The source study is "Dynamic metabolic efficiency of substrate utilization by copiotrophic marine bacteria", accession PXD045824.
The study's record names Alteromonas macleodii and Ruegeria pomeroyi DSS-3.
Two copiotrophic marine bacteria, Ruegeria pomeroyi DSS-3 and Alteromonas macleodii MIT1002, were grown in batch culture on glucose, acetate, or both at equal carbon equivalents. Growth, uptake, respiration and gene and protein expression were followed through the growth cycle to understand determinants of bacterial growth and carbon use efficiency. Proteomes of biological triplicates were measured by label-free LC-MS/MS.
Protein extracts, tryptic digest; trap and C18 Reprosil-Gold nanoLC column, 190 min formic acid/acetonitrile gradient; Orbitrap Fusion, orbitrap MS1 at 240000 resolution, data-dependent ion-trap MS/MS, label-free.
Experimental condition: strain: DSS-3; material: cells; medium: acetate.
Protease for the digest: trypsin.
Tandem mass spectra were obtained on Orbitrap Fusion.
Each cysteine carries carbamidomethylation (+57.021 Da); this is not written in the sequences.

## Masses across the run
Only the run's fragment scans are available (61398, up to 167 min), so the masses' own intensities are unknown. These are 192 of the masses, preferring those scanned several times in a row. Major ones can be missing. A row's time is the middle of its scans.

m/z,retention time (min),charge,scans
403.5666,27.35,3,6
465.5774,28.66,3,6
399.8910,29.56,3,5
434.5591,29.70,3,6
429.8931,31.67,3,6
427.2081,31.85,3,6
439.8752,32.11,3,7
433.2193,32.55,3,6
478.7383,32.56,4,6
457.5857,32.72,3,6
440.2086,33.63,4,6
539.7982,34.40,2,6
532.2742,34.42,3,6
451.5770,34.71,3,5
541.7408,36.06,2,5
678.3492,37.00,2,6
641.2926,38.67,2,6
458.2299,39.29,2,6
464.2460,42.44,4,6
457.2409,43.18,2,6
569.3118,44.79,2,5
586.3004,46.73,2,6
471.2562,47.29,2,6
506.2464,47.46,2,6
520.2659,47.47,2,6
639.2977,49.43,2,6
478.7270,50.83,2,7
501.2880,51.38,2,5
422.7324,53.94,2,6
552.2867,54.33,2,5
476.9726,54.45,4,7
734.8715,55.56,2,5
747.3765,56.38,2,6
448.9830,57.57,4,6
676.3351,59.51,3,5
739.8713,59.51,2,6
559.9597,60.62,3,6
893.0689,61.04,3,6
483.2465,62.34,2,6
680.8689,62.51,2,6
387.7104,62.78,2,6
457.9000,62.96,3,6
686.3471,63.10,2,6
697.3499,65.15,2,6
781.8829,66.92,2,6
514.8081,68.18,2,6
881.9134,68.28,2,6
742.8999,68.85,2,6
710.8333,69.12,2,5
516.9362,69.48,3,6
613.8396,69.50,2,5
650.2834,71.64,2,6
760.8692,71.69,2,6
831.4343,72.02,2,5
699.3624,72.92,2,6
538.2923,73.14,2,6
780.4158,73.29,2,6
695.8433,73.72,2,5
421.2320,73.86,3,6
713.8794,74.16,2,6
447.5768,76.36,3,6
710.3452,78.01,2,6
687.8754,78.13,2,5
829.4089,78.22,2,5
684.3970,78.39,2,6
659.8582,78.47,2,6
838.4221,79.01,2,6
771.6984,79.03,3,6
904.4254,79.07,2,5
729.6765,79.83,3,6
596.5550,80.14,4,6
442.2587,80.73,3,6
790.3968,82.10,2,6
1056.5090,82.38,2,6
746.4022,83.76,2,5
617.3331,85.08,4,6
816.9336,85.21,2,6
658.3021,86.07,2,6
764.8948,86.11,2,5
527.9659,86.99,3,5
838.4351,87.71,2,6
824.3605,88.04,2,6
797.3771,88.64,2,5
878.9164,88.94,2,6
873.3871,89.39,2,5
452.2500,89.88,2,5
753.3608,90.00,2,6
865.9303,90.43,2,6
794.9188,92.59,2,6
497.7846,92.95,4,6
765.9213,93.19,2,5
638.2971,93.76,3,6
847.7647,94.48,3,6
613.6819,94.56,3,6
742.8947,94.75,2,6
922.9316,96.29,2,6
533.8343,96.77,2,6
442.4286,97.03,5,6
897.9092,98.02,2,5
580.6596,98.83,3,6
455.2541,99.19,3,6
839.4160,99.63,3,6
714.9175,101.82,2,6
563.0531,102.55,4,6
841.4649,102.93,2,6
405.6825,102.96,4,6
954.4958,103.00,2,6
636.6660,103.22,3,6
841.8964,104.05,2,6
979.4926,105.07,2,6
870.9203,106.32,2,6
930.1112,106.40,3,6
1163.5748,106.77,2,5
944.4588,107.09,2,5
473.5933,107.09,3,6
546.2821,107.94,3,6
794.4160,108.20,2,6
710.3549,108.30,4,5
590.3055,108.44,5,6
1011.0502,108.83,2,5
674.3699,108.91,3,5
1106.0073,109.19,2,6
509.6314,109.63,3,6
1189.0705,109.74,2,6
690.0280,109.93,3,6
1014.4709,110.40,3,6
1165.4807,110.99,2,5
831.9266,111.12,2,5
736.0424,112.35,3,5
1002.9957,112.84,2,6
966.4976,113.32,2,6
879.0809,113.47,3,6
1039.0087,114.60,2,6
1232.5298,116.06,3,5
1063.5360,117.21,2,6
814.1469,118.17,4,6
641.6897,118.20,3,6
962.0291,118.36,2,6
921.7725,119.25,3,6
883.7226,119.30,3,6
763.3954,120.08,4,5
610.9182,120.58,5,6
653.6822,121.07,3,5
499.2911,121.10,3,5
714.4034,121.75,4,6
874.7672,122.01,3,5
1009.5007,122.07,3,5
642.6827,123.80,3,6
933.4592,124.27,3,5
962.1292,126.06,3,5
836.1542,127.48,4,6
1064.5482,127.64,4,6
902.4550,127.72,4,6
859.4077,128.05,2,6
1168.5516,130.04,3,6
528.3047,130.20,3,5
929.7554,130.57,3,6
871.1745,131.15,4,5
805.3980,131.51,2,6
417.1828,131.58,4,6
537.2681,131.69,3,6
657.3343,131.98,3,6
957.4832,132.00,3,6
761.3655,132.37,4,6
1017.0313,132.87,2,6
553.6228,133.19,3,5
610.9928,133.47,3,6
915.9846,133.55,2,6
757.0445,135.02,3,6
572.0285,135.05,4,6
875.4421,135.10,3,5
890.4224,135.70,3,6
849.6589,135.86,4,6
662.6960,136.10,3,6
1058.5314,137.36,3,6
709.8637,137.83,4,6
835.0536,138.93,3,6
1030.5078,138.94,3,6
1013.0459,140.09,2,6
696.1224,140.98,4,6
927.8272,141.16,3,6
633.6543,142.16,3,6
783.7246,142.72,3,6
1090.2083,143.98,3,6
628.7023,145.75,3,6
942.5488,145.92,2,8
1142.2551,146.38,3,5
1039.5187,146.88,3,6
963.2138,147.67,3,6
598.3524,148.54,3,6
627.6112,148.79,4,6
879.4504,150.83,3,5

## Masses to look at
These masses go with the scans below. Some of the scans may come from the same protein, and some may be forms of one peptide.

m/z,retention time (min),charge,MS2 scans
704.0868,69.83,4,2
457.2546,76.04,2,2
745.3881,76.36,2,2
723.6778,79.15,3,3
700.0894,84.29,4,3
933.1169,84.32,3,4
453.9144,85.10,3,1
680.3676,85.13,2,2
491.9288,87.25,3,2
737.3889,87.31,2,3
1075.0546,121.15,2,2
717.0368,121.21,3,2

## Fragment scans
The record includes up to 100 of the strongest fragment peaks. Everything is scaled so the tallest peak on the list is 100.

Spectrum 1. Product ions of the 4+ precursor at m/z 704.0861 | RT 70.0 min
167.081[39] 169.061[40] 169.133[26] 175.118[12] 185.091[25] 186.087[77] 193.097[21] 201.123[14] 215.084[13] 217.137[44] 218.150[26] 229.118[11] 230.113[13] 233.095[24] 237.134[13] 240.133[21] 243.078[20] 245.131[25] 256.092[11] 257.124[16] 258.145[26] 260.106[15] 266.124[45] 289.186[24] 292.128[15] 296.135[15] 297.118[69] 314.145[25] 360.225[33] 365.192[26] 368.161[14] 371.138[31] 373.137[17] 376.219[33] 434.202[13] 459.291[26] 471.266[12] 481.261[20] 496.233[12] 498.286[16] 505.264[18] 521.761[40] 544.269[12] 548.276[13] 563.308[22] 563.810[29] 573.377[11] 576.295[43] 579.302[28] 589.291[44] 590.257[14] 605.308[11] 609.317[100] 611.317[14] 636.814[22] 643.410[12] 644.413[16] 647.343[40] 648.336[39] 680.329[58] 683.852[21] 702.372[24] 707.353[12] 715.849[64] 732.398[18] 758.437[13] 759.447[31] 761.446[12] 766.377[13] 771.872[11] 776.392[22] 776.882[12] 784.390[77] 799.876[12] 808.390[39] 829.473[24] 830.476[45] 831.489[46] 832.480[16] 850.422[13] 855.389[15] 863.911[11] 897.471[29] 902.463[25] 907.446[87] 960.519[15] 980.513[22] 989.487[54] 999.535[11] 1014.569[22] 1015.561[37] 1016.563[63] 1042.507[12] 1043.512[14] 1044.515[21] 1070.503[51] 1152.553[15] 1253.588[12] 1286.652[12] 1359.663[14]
Interpreted peaks: y3 at 376.22, y4 at 505.26, y5 at 576.30, y6 at 647.34, y7 at 784.39, y8 at 897.47, y9 at 1044.52, y10 2+ at 579.30, y11 2+ at 636.81, y12 at 1359.66, y12 2+ at 680.33, y13 2+ at 715.85, y15 2+ at 808.39, b2 at 245.13, b4 at 481.26, b5 at 609.32, b8 at 850.42, b9 at 907.45, b10 at 1070.50, y2-NH3 at 258.15, y7-H2O at 766.38, y9-CH4SO at 980.51, y12-CH4SO 2+ at 648.34, y13-CH4SO 2+ at 683.85, y15-CH4SO 2+ at 776.39, y15-NH3 2+ at 799.88, y16-NH3 2+ at 863.91, a2 at 217.14, a10 at 1042.51, internal-GQA at 257.12, internal-QGQ at 314.15, internal-VHQ at 365.19, internal-MVHQ at 496.23, internal-PSGGYQ at 590.26, a10 M+1 at 1043.51
Leading candidate: IMVHQPSGGYQGQASDIM[+15.9949]IHAAETQK
Confidence: 0.99

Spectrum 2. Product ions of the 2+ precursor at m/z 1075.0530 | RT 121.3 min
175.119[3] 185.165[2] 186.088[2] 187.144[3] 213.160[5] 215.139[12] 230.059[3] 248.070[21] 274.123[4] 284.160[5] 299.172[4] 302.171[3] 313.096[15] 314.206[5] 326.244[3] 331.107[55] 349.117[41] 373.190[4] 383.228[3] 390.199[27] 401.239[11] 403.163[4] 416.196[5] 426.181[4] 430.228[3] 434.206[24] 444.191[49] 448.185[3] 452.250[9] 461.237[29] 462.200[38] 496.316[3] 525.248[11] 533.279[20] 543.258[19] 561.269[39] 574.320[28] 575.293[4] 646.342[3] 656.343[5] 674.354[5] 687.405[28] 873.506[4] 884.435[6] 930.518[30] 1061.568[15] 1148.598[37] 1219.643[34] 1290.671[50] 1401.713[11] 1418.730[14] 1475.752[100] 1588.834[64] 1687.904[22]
Interpreted peaks: y4 at 390.20, y5 at 461.24, y6 at 574.32, y7 at 687.41, y9 at 873.51, y10 at 930.52, y11 at 1061.57, y12 at 1148.60, y13 at 1219.64, y14 at 1290.67, y15 at 1418.73, y16 at 1475.75, y17 at 1588.83, y18 at 1687.90, b2 at 248.07, b3 at 349.12, b4 at 462.20, b5 at 561.27, b6 at 674.35, y15-NH3 at 1401.71, b2-H2O at 230.06, b3-H2O at 331.11, b4-H2O at 444.19, b5-H2O at 543.26, b6-H2O at 656.34, a4 at 434.21, a5 at 533.28, internal-LV-CO at 185.17, internal-GQ at 186.09, internal-TL-CO at 187.14, internal-LV at 213.16, internal-TL at 215.14, internal-STL-H2O at 284.16, internal-IGQ at 299.17, internal-STL at 302.17, internal-TLV at 314.21, internal-LVI at 326.24, internal-STLV at 401.24
Leading candidate: CSTLVIGQAASMGSVLLAGGEK
Confidence: 0.99

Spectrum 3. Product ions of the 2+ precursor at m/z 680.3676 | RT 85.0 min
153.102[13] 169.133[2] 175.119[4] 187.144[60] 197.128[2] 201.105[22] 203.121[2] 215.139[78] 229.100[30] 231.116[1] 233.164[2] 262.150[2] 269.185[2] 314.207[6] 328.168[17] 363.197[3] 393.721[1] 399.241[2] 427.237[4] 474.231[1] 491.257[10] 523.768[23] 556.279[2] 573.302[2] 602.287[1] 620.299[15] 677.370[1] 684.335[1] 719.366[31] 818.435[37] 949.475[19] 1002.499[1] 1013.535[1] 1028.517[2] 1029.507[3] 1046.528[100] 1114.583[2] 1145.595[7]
Interpreted peaks: y1 at 175.12, y2 at 262.15, y3 at 363.20, y4 at 491.26, y5 at 620.30, y6 at 719.37, y7 at 818.44, y8 at 949.48, y9 at 1046.53, y9 2+ at 523.77, y10 at 1145.60, y10 2+ at 573.30, b2 at 215.14, b3 at 314.21, y4-NH3 at 474.23, y5-H2O at 602.29, y9-H2O at 1028.52, y9-NH3 at 1029.51, b2-H2O at 197.13, a2 at 187.14, internal-PM-CO at 201.11, internal-MV-CO at 203.12, internal-PM at 229.10, internal-MV at 231.12, internal-VPM at 328.17, internal-VPMV at 427.24, internal-PMVVE at 556.28, internal-PMVVEQ at 684.34
Leading candidate: TLVPMVVEQTSR
Confidence: 0.99

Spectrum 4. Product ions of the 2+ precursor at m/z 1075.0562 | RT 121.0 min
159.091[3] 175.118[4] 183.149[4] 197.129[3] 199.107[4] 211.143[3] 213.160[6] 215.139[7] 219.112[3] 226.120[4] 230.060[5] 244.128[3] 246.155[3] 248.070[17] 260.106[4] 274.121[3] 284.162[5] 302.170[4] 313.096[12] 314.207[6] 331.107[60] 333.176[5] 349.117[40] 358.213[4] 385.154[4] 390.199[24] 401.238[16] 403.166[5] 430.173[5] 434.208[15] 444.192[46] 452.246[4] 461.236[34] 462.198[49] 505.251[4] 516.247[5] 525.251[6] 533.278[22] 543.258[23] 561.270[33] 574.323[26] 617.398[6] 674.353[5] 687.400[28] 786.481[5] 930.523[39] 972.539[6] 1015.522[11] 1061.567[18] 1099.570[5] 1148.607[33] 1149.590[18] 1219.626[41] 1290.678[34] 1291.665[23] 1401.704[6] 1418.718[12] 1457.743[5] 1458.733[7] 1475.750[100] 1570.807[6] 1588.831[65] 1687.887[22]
The same precursor as scan 2 and at about the same time. Recurring here: scan 2's y11, y12, y13, y14, y15, y16, y17 and y18.
Interpreted peaks: y3 at 333.18, y4 at 390.20, y5 at 461.24, y6 at 574.32, y7 at 687.40, y8 at 786.48, y10 at 930.52, y11 at 1061.57, y12 at 1148.61, y13 at 1219.63, y14 at 1290.68, y15 at 1418.72, y16 at 1475.75, y17 at 1588.83, y18 at 1687.89, b2 at 248.07, b3 at 349.12, b4 at 462.20, b5 at 561.27, b6 at 674.35, y15-NH3 at 1401.70, y16-H2O at 1457.74, y16-NH3 at 1458.73, y17-H2O at 1570.81, b2-H2O at 230.06, b3-H2O at 331.11, b4-H2O at 444.19, b5-H2O at 543.26, a4 at 434.21, a5 at 533.28, internal-TL-H2O at 197.13, internal-LV at 213.16, internal-TL at 215.14, internal-GSV-H2O at 226.12, internal-GSV at 244.13, internal-STL-H2O at 284.16, internal-STL at 302.17, internal-TLV at 314.21, internal-STLV at 401.24
Leading candidate: CSTLVIGQAASMGSVLLAGGEK
Confidence: 0.99

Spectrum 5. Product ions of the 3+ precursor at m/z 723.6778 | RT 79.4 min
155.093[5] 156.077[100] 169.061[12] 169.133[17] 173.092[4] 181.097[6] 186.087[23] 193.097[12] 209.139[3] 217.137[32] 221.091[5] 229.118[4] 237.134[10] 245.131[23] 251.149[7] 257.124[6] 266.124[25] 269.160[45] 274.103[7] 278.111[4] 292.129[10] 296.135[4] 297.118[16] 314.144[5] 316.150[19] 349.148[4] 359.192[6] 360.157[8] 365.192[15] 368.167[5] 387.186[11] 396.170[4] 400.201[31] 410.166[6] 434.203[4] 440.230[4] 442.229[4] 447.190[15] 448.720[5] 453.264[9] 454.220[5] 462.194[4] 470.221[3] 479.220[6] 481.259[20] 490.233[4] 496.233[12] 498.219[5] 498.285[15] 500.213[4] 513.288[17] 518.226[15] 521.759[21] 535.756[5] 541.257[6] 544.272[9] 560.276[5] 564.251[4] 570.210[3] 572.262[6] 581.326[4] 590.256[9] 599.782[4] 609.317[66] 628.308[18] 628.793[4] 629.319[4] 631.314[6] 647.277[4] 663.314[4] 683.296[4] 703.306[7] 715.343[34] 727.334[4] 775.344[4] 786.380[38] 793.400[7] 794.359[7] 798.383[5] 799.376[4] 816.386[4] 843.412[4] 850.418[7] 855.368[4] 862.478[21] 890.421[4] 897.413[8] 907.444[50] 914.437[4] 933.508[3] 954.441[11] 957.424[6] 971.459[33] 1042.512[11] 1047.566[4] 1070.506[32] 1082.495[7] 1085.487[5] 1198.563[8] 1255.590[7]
Relative to scan 1, this peptide measures about 644.30 Da lighter. Shared peaks include that scan's b2, b4, b5, b8, b9 and b10. Moved by the same mass: scan 1's y9 to 400.20 (y3 here), y12 to 715.34 (y6 here).
Interpreted peaks: y1 at 156.08, y2 at 269.16, y3 at 400.20, y4 at 513.29, y5 at 628.31, y6 at 715.34, y7 at 786.38, y8 at 914.44, y9 at 971.46, b2 at 245.13, b4 at 481.26, b5 at 609.32, b7 at 793.40, b8 at 850.42, b9 at 907.44, b10 at 1070.51, b10 2+ at 535.76, b11 at 1198.56, b11 2+ at 599.78, b12 at 1255.59, y2-H2O at 251.15, y8-NH3 at 897.41, y8-H2O 2+ at 448.72, y9-NH3 at 954.44, y10-NH3 at 1082.50, y10-H2O 2+ at 541.26, b9-NH3 at 890.42, a2 at 217.14, a4 at 453.26, a5 at 581.33, a10 at 1042.51, internal-QG at 186.09, internal-GY-CO at 193.10, internal-VH-CO at 209.14, internal-GY at 221.09, internal-DI at 229.12, internal-VH at 237.13, internal-GQA at 257.12, internal-HQ at 266.12, internal-ASD at 274.10, internal-GGY at 278.11, internal-YQ at 292.13, internal-QGQ at 314.14, internal-SDI at 316.15, internal-GYQ at 349.15, internal-DIM at 360.16, internal-VHQ at 365.19, internal-ASDI at 387.19, internal-SDIM at 447.19, internal-PSGGY at 462.19, internal-MVHQ at 496.23, internal-PSGGYQ at 590.26
Leading candidate: IMVHQPSGGYQGQASDIMIH
Confidence: 0.99

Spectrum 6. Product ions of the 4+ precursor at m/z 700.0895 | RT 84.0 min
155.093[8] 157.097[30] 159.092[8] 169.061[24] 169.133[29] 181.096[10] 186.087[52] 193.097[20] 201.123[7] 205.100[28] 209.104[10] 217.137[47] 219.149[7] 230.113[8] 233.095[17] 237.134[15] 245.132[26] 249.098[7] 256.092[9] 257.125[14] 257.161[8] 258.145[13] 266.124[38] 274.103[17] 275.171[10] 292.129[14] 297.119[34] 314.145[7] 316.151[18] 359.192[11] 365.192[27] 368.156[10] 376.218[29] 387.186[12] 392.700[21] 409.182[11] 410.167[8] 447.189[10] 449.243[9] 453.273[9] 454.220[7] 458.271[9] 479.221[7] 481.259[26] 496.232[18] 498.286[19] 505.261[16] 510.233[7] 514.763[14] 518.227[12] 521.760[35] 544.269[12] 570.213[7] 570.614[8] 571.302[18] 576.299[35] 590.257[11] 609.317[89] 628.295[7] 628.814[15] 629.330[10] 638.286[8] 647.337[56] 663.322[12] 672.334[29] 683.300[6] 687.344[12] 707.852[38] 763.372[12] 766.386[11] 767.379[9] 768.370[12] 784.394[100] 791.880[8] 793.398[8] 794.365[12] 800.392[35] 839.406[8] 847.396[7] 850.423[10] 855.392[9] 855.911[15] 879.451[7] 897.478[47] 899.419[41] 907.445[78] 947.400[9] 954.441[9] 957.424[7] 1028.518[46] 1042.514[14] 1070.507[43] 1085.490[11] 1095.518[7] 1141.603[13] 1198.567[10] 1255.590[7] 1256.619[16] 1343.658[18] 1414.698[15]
Compared with scan 1, this peptide measures about 15.99 Da lighter. The peaks in common include scan 1's b9, b10, y3, y4, y5, y6, y7 and y8. Shifted by that mass, divided by the ion's charge: scan 1's y9 to 1028.52, y10 2+ to 571.30, y11 2+ to 628.81, y12 to 1343.66, y12 2+ to 672.33.
Interpreted peaks: y2 at 275.17, y3 at 376.22, y4 at 505.26, y5 at 576.30, y6 at 647.34, y7 at 784.39, y7 2+ at 392.70, y8 at 897.48, y8 2+ at 449.24, y9 at 1028.52, y9 2+ at 514.76, y10 at 1141.60, y10 2+ at 571.30, y11 at 1256.62, y11 2+ at 628.81, y12 at 1343.66, y12 2+ at 672.33, y13 at 1414.70, y13 2+ at 707.85, y15 2+ at 800.39, b2 at 245.13, b4 at 481.26, b5 at 609.32, b7 at 793.40, b8 at 850.42, b9 at 907.45, b10 at 1070.51, b11 at 1198.57, b12 at 1255.59, b12 2+ at 628.30, y2-H2O at 257.16, y2-NH3 at 258.15, y3-NH3 at 359.19, y6-H2O at 629.33, y7-H2O at 766.39, y12-H2O 2+ at 663.32, y14-NH3 2+ at 763.37, y15-NH3 2+ at 791.88, y16-NH3 2+ at 855.91, a2 at 217.14, a9 at 879.45, a10 at 1042.51, internal-QG at 186.09, internal-HA at 209.10, internal-TQ at 230.11, internal-VH at 237.13, internal-ASD-H2O at 256.09, internal-GQA at 257.13, internal-HQ at 266.12, internal-ASD at 274.10, internal-YQ at 292.13, internal-QGQ at 314.15, internal-SDI at 316.15, internal-VHQ at 365.19, internal-ASDI at 387.19, internal-HAAE at 409.18, internal-SDIM at 447.19, internal-MVHQ at 496.23, internal-PSGGYQ at 590.26
Leading candidate: IMVHQPSGGYQGQASDIMIHAAETQK
Confidence: 0.99

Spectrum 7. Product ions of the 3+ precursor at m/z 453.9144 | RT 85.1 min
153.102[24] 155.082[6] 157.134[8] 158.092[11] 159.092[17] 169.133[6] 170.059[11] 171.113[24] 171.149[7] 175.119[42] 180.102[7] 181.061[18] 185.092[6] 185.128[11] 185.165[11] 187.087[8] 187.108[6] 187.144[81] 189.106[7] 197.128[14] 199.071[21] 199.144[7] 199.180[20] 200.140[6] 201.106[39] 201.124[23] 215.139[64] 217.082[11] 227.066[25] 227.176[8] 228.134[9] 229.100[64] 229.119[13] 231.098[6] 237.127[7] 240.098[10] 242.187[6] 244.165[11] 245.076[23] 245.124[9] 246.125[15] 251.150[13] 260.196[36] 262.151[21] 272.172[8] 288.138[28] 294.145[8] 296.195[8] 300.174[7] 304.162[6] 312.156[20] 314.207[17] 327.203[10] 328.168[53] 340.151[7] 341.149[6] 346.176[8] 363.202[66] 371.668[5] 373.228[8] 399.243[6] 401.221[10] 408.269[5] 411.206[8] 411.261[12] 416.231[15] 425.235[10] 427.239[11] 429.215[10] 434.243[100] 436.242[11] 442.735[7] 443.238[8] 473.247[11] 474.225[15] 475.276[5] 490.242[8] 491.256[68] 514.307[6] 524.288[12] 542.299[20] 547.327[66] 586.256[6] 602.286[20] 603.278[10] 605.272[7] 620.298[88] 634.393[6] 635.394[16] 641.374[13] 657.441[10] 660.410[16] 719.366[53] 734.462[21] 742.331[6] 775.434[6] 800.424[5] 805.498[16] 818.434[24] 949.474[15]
Same neutral mass as scan 3, in a different charge state and at about the same time. Shared peaks include that scan's y1, y2, y3, y4, y5, y6, y7 and y8.
Interpreted peaks: y1 at 175.12, y2 at 262.15, y3 at 363.20, y4 at 491.26, y5 at 620.30, y6 at 719.37, y7 at 818.43, y8 at 949.47, b2 at 215.14, b3 at 314.21, b4 at 411.26, b5 at 542.30, b6 at 641.37, y1-NH3 at 158.09, y2-NH3 at 245.12, y4-H2O at 473.25, y4-NH3 at 474.23, y4-H2O 2+ at 237.13, y5-H2O at 602.29, y5-NH3 at 603.28, y7-H2O at 800.42, b2-H2O at 197.13, b3-H2O at 296.20, b5-H2O at 524.29, a2 at 187.14, a5 at 514.31, internal-VPM at 328.17, internal-VPMV at 427.24
Leading candidate: TLVPMVVEQTSR
Confidence: 0.99

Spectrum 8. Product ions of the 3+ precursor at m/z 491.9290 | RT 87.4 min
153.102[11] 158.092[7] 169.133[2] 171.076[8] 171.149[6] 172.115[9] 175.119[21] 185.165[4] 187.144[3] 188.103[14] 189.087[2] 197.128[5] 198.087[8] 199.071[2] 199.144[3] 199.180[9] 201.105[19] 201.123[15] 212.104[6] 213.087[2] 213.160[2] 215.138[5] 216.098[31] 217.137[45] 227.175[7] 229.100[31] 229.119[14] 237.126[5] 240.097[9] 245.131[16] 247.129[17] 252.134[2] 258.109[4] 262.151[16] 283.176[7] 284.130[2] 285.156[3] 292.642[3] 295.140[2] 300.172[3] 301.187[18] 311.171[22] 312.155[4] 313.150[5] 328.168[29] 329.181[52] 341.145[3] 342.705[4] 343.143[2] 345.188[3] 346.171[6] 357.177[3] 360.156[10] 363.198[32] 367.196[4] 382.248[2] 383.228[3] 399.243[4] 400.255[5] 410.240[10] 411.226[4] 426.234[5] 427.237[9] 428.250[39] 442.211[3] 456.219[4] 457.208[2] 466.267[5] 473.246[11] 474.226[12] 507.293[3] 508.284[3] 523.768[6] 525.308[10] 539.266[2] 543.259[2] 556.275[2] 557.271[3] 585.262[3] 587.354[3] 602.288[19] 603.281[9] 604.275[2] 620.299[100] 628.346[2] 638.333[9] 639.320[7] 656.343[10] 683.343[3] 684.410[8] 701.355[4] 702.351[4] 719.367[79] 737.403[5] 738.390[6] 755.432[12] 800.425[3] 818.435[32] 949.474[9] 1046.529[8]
Against scan 7, this peptide measures about 114.04 Da heavier. Recurring here: that scan's y1, y2, y3, y5, y6, y7 and y8. Moved by the same mass: that scan's b2 to 329.18 (b3 here), b3 to 428.25 (b4 here), b5 to 656.34 (b6 here).
Interpreted peaks: y1 at 175.12, y2 at 262.15, y3 at 363.20, y5 at 620.30, y6 at 719.37, y7 at 818.44, y8 at 949.47, y9 at 1046.53, y9 2+ at 523.77, b2 at 216.10, b3 at 329.18, b4 at 428.25, b6 at 656.34, y1-NH3 at 158.09, y3-H2O at 345.19, y3-NH3 at 346.17, y4-H2O at 473.25, y4-NH3 at 474.23, y4-H2O 2+ at 237.13, y5-H2O at 602.29, y6-H2O at 701.36, y7-H2O at 800.43, b2-H2O at 198.09, b2-NH3 at 199.07, b3-H2O at 311.17, b3-NH3 at 312.16, b4-H2O at 410.24, b4-NH3 at 411.23, b5-H2O at 507.29, b6-H2O at 638.33, b6-NH3 at 639.32, b7-H2O at 737.40, b7-NH3 at 738.39, a2 at 188.10, a3 at 301.19, a4 at 400.26, a6 at 628.35, internal-VP-CO at 169.13, internal-TS-H2O at 171.08, internal-VV-CO at 171.15, internal-LV-CO at 185.17, internal-TL-CO at 187.14, internal-TS at 189.09, internal-VP at 197.13, internal-VV at 199.14, internal-PM-CO at 201.11, internal-VE-CO at 201.12, internal-LV at 213.16, internal-TL at 215.14, internal-PM at 229.10, internal-VE at 229.12, internal-EQ-H2O at 240.10, internal-EQ at 258.11, internal-VPM at 328.17, internal-VEQ at 357.18, internal-VPMV at 427.24, internal-PMVVE at 556.28
Leading candidate: NTLVPMVVEQTSR
Confidence: 0.99

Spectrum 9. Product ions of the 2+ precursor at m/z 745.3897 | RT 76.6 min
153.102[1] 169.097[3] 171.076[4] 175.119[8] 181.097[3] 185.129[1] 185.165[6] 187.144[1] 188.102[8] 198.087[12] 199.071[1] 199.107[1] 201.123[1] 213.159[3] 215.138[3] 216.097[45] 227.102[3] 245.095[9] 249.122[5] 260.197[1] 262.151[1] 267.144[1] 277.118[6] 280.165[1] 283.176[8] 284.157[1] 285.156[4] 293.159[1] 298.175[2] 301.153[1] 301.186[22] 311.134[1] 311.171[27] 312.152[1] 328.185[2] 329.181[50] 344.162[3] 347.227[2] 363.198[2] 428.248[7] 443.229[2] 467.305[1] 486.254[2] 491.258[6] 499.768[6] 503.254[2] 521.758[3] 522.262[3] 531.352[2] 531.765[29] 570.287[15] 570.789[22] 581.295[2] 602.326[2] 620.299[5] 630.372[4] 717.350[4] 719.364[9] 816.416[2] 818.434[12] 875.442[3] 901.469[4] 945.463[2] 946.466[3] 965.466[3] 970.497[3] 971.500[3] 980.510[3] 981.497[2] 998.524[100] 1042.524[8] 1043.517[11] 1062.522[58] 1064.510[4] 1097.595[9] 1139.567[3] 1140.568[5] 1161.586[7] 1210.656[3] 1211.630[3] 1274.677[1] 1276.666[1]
Against scan 8, the neutral mass is about 16.00 Da heavier. Shared peaks include scan 8's b3, b4, y1, y2, y3, y5, y6 and y7. Moved by the same mass, divided by the ion's charge: that scan's y8 to 965.47, y9 to 1062.52, y9 2+ to 531.77.
Interpreted peaks: y1 at 175.12, y2 at 262.15, y3 at 363.20, y4 at 491.26, y5 at 620.30, y6 at 719.36, y7 at 818.43, y8 at 965.47, y9 at 1062.52, y9 2+ at 531.77, y10 at 1161.59, y10 2+ at 581.30, y11 at 1274.68, b2 at 216.10, b3 at 329.18, b4 at 428.25, y8-CH4SO at 901.47, y9-CH4SO at 998.52, y9-CH4SO 2+ at 499.77, y10-CH4SO at 1097.60, b2-H2O at 198.09, b2-NH3 at 199.07, b3-H2O at 311.17, b3-NH3 at 312.15, b9-H2O at 981.50, a2 at 188.10, a3 at 301.19, internal-LV-CO at 185.17, internal-TL-CO at 187.14, internal-LV at 213.16, internal-TL at 215.14, internal-PM[+15.9949] at 245.10, internal-VVE at 328.19, internal-VPM[+15.9949] at 344.16, internal-VPM[+15.9949]V at 443.23
Leading candidate: NTLVPM[+15.9949]VVEQTSR
Confidence: 0.99

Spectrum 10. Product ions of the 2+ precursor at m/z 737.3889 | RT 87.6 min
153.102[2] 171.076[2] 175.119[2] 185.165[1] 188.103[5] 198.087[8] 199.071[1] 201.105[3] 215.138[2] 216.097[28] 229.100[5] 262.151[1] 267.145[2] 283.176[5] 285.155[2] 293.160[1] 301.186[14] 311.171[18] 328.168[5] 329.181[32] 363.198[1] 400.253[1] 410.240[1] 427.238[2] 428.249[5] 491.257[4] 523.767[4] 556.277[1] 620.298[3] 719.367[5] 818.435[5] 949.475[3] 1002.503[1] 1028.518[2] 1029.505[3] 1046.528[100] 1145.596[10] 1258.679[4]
Same neutral mass as scan 8, in a different charge state and at about the same time. The peaks in common include scan 8's y2, y3, y5, y6, y7, y8, y9 and y9 2+.
Interpreted peaks: y1 at 175.12, y2 at 262.15, y3 at 363.20, y4 at 491.26, y5 at 620.30, y6 at 719.37, y7 at 818.44, y8 at 949.48, y9 at 1046.53, y9 2+ at 523.77, y10 at 1145.60, y11 at 1258.68, b2 at 216.10, b3 at 329.18, b4 at 428.25, y9-H2O at 1028.52, y9-NH3 at 1029.51, b2-H2O at 198.09, b2-NH3 at 199.07, b3-H2O at 311.17, b4-H2O at 410.24, a2 at 188.10, a3 at 301.19, a4 at 400.25, internal-PM-CO at 201.11, internal-TL at 215.14, internal-PM at 229.10, internal-VPM at 328.17, internal-VPMV at 427.24, internal-PMVVE at 556.28
Leading candidate: NTLVPMVVEQTSR
Confidence: 0.99

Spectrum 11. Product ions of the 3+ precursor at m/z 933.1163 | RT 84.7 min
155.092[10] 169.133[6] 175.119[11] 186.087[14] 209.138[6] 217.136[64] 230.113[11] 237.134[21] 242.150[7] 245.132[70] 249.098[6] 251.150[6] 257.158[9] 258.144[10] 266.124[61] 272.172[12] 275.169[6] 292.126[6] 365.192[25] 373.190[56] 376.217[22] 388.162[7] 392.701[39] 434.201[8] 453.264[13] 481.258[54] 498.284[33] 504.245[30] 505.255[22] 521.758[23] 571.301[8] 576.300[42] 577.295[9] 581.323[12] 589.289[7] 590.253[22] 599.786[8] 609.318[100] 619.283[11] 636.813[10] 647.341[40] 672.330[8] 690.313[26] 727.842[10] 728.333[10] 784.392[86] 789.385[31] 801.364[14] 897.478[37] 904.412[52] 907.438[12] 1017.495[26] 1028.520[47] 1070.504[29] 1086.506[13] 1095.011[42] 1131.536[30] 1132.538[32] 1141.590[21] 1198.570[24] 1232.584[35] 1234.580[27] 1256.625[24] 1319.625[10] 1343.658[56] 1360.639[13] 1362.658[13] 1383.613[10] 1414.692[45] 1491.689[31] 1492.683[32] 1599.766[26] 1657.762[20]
The same neutral mass as scan 6, in a different charge state. The peaks in common include that scan's y8, y9, y10, y10 2+, y11, y12, y12 2+ and y13.
Interpreted peaks: y2 at 275.17, y3 at 376.22, y4 at 505.26, y5 at 576.30, y6 at 647.34, y7 at 784.39, y7 2+ at 392.70, y8 at 897.48, y9 at 1028.52, y10 at 1141.59, y10 2+ at 571.30, y11 at 1256.63, y12 at 1343.66, y12 2+ at 672.33, y13 at 1414.69, y15 at 1599.77, y21 2+ at 1095.01, b2 at 245.13, b4 at 481.26, b5 at 609.32, b9 at 907.44, b10 at 1070.50, b11 at 1198.57, b11 2+ at 599.79, b14 2+ at 727.84, y2-H2O at 257.16, y2-NH3 at 258.14, y21-NH3 2+ at 1086.51, b12-H2O 2+ at 619.28, a2 at 217.14, a4 at 453.26, a5 at 581.32, internal-QG at 186.09, internal-VH-CO at 209.14, internal-TQ at 230.11, internal-VH at 237.13, internal-IH at 251.15, internal-HQ at 266.12, internal-YQ at 292.13, internal-VHQ at 365.19, internal-PSGGYQ at 590.25
Leading candidate: IMVHQPSGGYQGQASDIMIHAAETQK
Confidence: 0.99

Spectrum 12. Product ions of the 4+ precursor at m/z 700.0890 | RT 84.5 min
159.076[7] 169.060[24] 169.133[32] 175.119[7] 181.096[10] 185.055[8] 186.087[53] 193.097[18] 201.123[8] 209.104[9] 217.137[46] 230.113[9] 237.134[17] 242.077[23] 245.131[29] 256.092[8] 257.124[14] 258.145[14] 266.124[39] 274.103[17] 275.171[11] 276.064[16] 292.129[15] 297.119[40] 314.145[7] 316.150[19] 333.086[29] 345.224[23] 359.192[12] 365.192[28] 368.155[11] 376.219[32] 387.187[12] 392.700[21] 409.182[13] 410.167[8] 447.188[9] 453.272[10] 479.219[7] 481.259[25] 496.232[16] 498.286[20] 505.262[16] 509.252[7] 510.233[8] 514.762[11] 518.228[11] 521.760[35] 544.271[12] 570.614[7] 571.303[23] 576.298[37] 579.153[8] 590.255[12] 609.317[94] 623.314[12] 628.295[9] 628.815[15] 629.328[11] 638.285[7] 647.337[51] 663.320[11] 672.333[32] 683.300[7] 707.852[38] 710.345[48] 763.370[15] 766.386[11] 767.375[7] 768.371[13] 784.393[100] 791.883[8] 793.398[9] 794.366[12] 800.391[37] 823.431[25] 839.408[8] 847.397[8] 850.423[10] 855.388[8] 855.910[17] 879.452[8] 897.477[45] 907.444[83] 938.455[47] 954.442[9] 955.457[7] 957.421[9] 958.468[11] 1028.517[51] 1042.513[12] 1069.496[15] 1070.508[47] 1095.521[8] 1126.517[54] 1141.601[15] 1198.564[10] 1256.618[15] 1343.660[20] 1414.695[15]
Same neutral mass as scan 11, in a different charge state and at about the same time. Recurring here: that scan's y8, y9, y10, y10 2+, y11, y12, y12 2+ and y13.
Interpreted peaks: y2 at 275.17, y3 at 376.22, y4 at 505.26, y5 at 576.30, y6 at 647.34, y7 at 784.39, y7 2+ at 392.70, y8 at 897.48, y9 at 1028.52, y9 2+ at 514.76, y10 at 1141.60, y10 2+ at 571.30, y11 at 1256.62, y11 2+ at 628.82, y12 at 1343.66, y12 2+ at 672.33, y13 at 1414.70, y13 2+ at 707.85, y15 2+ at 800.39, b2 at 245.13, b4 at 481.26, b5 at 609.32, b7 at 793.40, b8 at 850.42, b9 at 907.44, b10 at 1070.51, b11 at 1198.56, b12 2+ at 628.30, y2-NH3 at 258.15, y3-NH3 at 359.19, y6-H2O at 629.33, y7-H2O at 766.39, y14-NH3 2+ at 763.37, y15-NH3 2+ at 791.88, y16-NH3 2+ at 855.91, a2 at 217.14, a9 at 879.45, a10 at 1042.51, internal-AS at 159.08, internal-QG at 186.09, internal-HA at 209.10, internal-TQ at 230.11, internal-VH at 237.13, internal-ASD-H2O at 256.09, internal-GQA at 257.12, internal-HQ at 266.12, internal-ASD at 274.10, internal-YQ at 292.13, internal-QGQ at 314.15, internal-SDI at 316.15, internal-VHQ at 365.19, internal-ASDI at 387.19, internal-HAAE at 409.18, internal-SDIM at 447.19, internal-MVHQ at 496.23, internal-PSGGYQ at 590.26
Leading candidate: IMVHQPSGGYQGQASDIMIHAAETQK
Confidence: 0.99

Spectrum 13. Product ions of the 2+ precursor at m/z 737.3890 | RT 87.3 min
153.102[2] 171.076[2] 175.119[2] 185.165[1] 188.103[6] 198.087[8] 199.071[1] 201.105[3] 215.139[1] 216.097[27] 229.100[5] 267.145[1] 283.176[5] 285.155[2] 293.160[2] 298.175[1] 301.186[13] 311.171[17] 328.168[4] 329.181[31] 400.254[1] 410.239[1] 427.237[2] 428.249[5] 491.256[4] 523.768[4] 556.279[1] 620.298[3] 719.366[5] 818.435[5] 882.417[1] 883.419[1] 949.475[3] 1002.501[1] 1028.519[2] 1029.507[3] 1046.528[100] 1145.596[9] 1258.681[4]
Same precursor as scan 10 and at about the same time. Shared peaks include scan 10's y5, y6, y7, y8, y9, y9 2+, y10 and y11.
Interpreted peaks: y1 at 175.12, y4 at 491.26, y5 at 620.30, y6 at 719.37, y7 at 818.44, y8 at 949.48, y9 at 1046.53, y9 2+ at 523.77, y10 at 1145.60, y11 at 1258.68, b2 at 216.10, b3 at 329.18, b4 at 428.25, y9-H2O at 1028.52, y9-NH3 at 1029.51, b2-H2O at 198.09, b2-NH3 at 199.07, b3-H2O at 311.17, b4-H2O at 410.24, a2 at 188.10, a3 at 301.19, a4 at 400.25, internal-PM-CO at 201.11, internal-TL at 215.14, internal-PM at 229.10, internal-VPM at 328.17, internal-VPMV at 427.24, internal-PMVVE at 556.28
Leading candidate: NTLVPMVVEQTSR
Confidence: 0.99

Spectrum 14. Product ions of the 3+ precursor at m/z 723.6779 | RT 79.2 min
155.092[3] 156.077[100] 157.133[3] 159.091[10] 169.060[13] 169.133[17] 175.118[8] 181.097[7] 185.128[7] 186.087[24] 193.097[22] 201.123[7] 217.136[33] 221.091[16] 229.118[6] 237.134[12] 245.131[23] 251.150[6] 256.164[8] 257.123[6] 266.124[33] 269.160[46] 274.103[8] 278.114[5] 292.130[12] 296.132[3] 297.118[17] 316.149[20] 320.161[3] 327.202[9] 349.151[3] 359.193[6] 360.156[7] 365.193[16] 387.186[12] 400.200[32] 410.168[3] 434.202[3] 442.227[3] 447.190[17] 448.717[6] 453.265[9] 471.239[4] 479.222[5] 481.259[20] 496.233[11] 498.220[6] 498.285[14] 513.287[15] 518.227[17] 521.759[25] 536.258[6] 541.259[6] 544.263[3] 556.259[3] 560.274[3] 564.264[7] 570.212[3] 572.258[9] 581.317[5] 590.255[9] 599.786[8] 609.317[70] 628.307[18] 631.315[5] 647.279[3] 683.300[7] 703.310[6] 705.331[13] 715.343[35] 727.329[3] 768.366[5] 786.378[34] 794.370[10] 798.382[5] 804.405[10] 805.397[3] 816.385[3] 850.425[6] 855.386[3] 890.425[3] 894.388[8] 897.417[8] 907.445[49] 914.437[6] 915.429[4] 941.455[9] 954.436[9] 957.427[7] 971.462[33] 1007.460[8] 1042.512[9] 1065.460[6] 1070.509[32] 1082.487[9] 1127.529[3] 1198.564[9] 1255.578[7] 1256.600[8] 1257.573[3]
Same precursor as scan 5 and at about the same time. The peaks in common include scan 5's y2, y3, y4, y5, y6, y7, y8 and y9.
Interpreted peaks: y1 at 156.08, y2 at 269.16, y3 at 400.20, y4 at 513.29, y5 at 628.31, y6 at 715.34, y7 at 786.38, y8 at 914.44, y9 at 971.46, b2 at 245.13, b4 at 481.26, b5 at 609.32, b8 at 850.43, b9 at 907.45, b10 at 1070.51, b11 at 1198.56, b11 2+ at 599.79, b12 at 1255.58, y2-H2O at 251.15, y7-H2O at 768.37, y8-NH3 at 897.42, y8-H2O 2+ at 448.72, y9-NH3 at 954.44, y10-NH3 at 1082.49, y10-H2O 2+ at 541.26, b9-NH3 at 890.43, a2 at 217.14, a4 at 453.27, a5 at 581.32, a10 at 1042.51, internal-QG at 186.09, internal-GY-CO at 193.10, internal-DI-CO at 201.12, internal-GY at 221.09, internal-DI at 229.12, internal-VH at 237.13, internal-GQA at 257.12, internal-HQ at 266.12, internal-ASD at 274.10, internal-GGY at 278.11, internal-YQ at 292.13, internal-SDI at 316.15, internal-GYQ at 349.15, internal-DIM at 360.16, internal-VHQ at 365.19, internal-ASDI at 387.19, internal-SDIM at 447.19, internal-MVHQ at 496.23, internal-PSGGYQ at 590.26
Leading candidate: IMVHQPSGGYQGQASDIMIH
Confidence: 0.99

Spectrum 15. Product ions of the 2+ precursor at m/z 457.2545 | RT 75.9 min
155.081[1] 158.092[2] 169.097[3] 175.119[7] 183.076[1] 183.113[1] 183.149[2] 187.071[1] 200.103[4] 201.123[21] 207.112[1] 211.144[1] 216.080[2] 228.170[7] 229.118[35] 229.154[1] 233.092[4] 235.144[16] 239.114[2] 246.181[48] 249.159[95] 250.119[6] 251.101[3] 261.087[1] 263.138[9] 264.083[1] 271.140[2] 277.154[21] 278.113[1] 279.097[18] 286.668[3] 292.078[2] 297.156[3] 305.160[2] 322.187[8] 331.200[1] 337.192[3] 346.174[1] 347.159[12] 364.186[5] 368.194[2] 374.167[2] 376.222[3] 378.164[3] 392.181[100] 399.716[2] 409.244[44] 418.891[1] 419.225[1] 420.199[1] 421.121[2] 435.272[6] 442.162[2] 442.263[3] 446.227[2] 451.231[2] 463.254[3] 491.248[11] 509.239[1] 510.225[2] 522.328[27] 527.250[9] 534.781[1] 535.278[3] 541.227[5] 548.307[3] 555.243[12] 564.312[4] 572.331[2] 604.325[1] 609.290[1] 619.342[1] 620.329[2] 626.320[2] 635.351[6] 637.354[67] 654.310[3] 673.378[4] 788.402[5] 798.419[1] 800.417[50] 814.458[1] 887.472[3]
Interpreted peaks: y2 at 246.18, y3 at 409.24, y4 at 522.33, y5 at 637.35, y6 at 800.42, b2 at 277.15, b3 at 392.18, y2-H2O at 228.17, y2-NH3 at 229.15, y5-H2O at 619.34, y5-NH3 at 620.33, b3-H2O at 374.17, a2 at 249.16, a3 at 364.19, internal-DI-CO at 201.12, internal-DI at 229.12, internal-YV-CO at 235.14, internal-YD-CO at 251.10, internal-YV at 263.14, internal-YD at 279.10, internal-IYV at 376.22, internal-DIYV at 491.25, internal-YDIY at 555.24
Leading candidate: LYDIYVK
Confidence: 0.99

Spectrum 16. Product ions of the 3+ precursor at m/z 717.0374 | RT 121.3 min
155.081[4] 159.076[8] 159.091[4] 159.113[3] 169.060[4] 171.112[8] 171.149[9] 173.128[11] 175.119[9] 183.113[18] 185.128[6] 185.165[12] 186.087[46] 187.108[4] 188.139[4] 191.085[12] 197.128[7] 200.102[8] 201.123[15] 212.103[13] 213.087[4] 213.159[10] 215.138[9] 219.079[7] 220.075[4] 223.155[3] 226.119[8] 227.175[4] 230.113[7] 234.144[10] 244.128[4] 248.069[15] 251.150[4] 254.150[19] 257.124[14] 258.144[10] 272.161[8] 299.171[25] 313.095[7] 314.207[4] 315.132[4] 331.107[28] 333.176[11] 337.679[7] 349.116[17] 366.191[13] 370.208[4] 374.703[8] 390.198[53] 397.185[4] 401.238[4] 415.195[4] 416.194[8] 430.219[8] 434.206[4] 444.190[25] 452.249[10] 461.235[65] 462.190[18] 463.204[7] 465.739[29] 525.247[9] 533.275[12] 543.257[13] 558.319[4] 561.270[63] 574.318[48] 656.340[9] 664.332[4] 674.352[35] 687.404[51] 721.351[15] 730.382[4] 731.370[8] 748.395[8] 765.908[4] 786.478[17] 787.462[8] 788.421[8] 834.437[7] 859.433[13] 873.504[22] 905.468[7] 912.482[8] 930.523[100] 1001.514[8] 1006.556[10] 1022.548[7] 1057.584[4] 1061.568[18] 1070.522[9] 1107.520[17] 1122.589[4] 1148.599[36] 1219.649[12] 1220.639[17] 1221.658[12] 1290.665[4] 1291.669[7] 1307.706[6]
Same neutral mass as scan 2, in a different charge state and at about the same time. The peaks in common include scan 2's y5, y6, y7, y9, y10, y11, y12 and y14.
Interpreted peaks: y3 at 333.18, y4 at 390.20, y5 at 461.24, y6 at 574.32, y7 at 687.40, y8 at 786.48, y9 at 873.50, y10 at 930.52, y11 at 1061.57, y12 at 1148.60, y14 at 1290.67, b2 at 248.07, b3 at 349.12, b5 at 561.27, b6 at 674.35, b7 at 731.37, b8 at 859.43, b10 at 1001.51, y2-H2O at 258.14, b3-H2O at 331.11, b4-H2O at 444.19, b5-H2O at 543.26, b6-H2O at 656.34, b11-H2O at 1070.52, a2 at 220.08, a5 at 533.28, internal-AS at 159.08, internal-SV-CO at 159.11, internal-IG at 171.11, internal-LA at 185.13, internal-LV-CO at 185.17, internal-GQ at 186.09, internal-SV at 187.11, internal-SM-CO at 191.09, internal-TL-H2O at 197.13, internal-QA at 200.10, internal-AAS-H2O at 212.10, internal-LV at 213.16, internal-TL at 215.14, internal-SM at 219.08, internal-GSV-H2O at 226.12, internal-LL at 227.18, internal-AAS at 230.11, internal-GSV at 244.13, internal-GQA at 257.12, internal-IGQ at 299.17, internal-TLV at 314.21, internal-AGGE at 315.13, internal-IGQA at 370.21, internal-STLV at 401.24
Leading candidate: CSTLVIGQAASMGSVLLAGGEK
Confidence: 0.99

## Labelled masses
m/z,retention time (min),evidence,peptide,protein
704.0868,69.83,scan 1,IMVHQPSGGYQGQASDIM[+15.9949]IHAAETQK,clpP
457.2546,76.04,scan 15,LYDIYVK,clpP
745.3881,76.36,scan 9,NTLVPM[+15.9949]VVEQTSR,clpP
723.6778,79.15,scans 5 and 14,IMVHQPSGGYQGQASDIMIH,clpP
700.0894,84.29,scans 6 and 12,IMVHQPSGGYQGQASDIMIHAAETQK,clpP
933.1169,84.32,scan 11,IMVHQPSGGYQGQASDIMIHAAETQK,clpP
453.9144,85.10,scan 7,TLVPMVVEQTSR,clpP
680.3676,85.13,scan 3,TLVPMVVEQTSR,clpP
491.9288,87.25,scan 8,NTLVPMVVEQTSR,clpP
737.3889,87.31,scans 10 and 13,NTLVPMVVEQTSR,clpP
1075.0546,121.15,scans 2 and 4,CSTLVIGQAASMGSVLLAGGEK,clpP
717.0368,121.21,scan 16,CSTLVIGQAASMGSVLLAGGEK,clpP

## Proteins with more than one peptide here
- Scans 1, 2, 3, 4, 5, 6, 7, 8, 9, 10, 11, 12, 13, 14, 15 and 16: 6 peptides of ATP-dependent Clp protease proteolytic subunit (clpP, Q5LUQ0). These scans cover residues 10-22, 97-118, 129-154 and 159-165 of its 209 residues.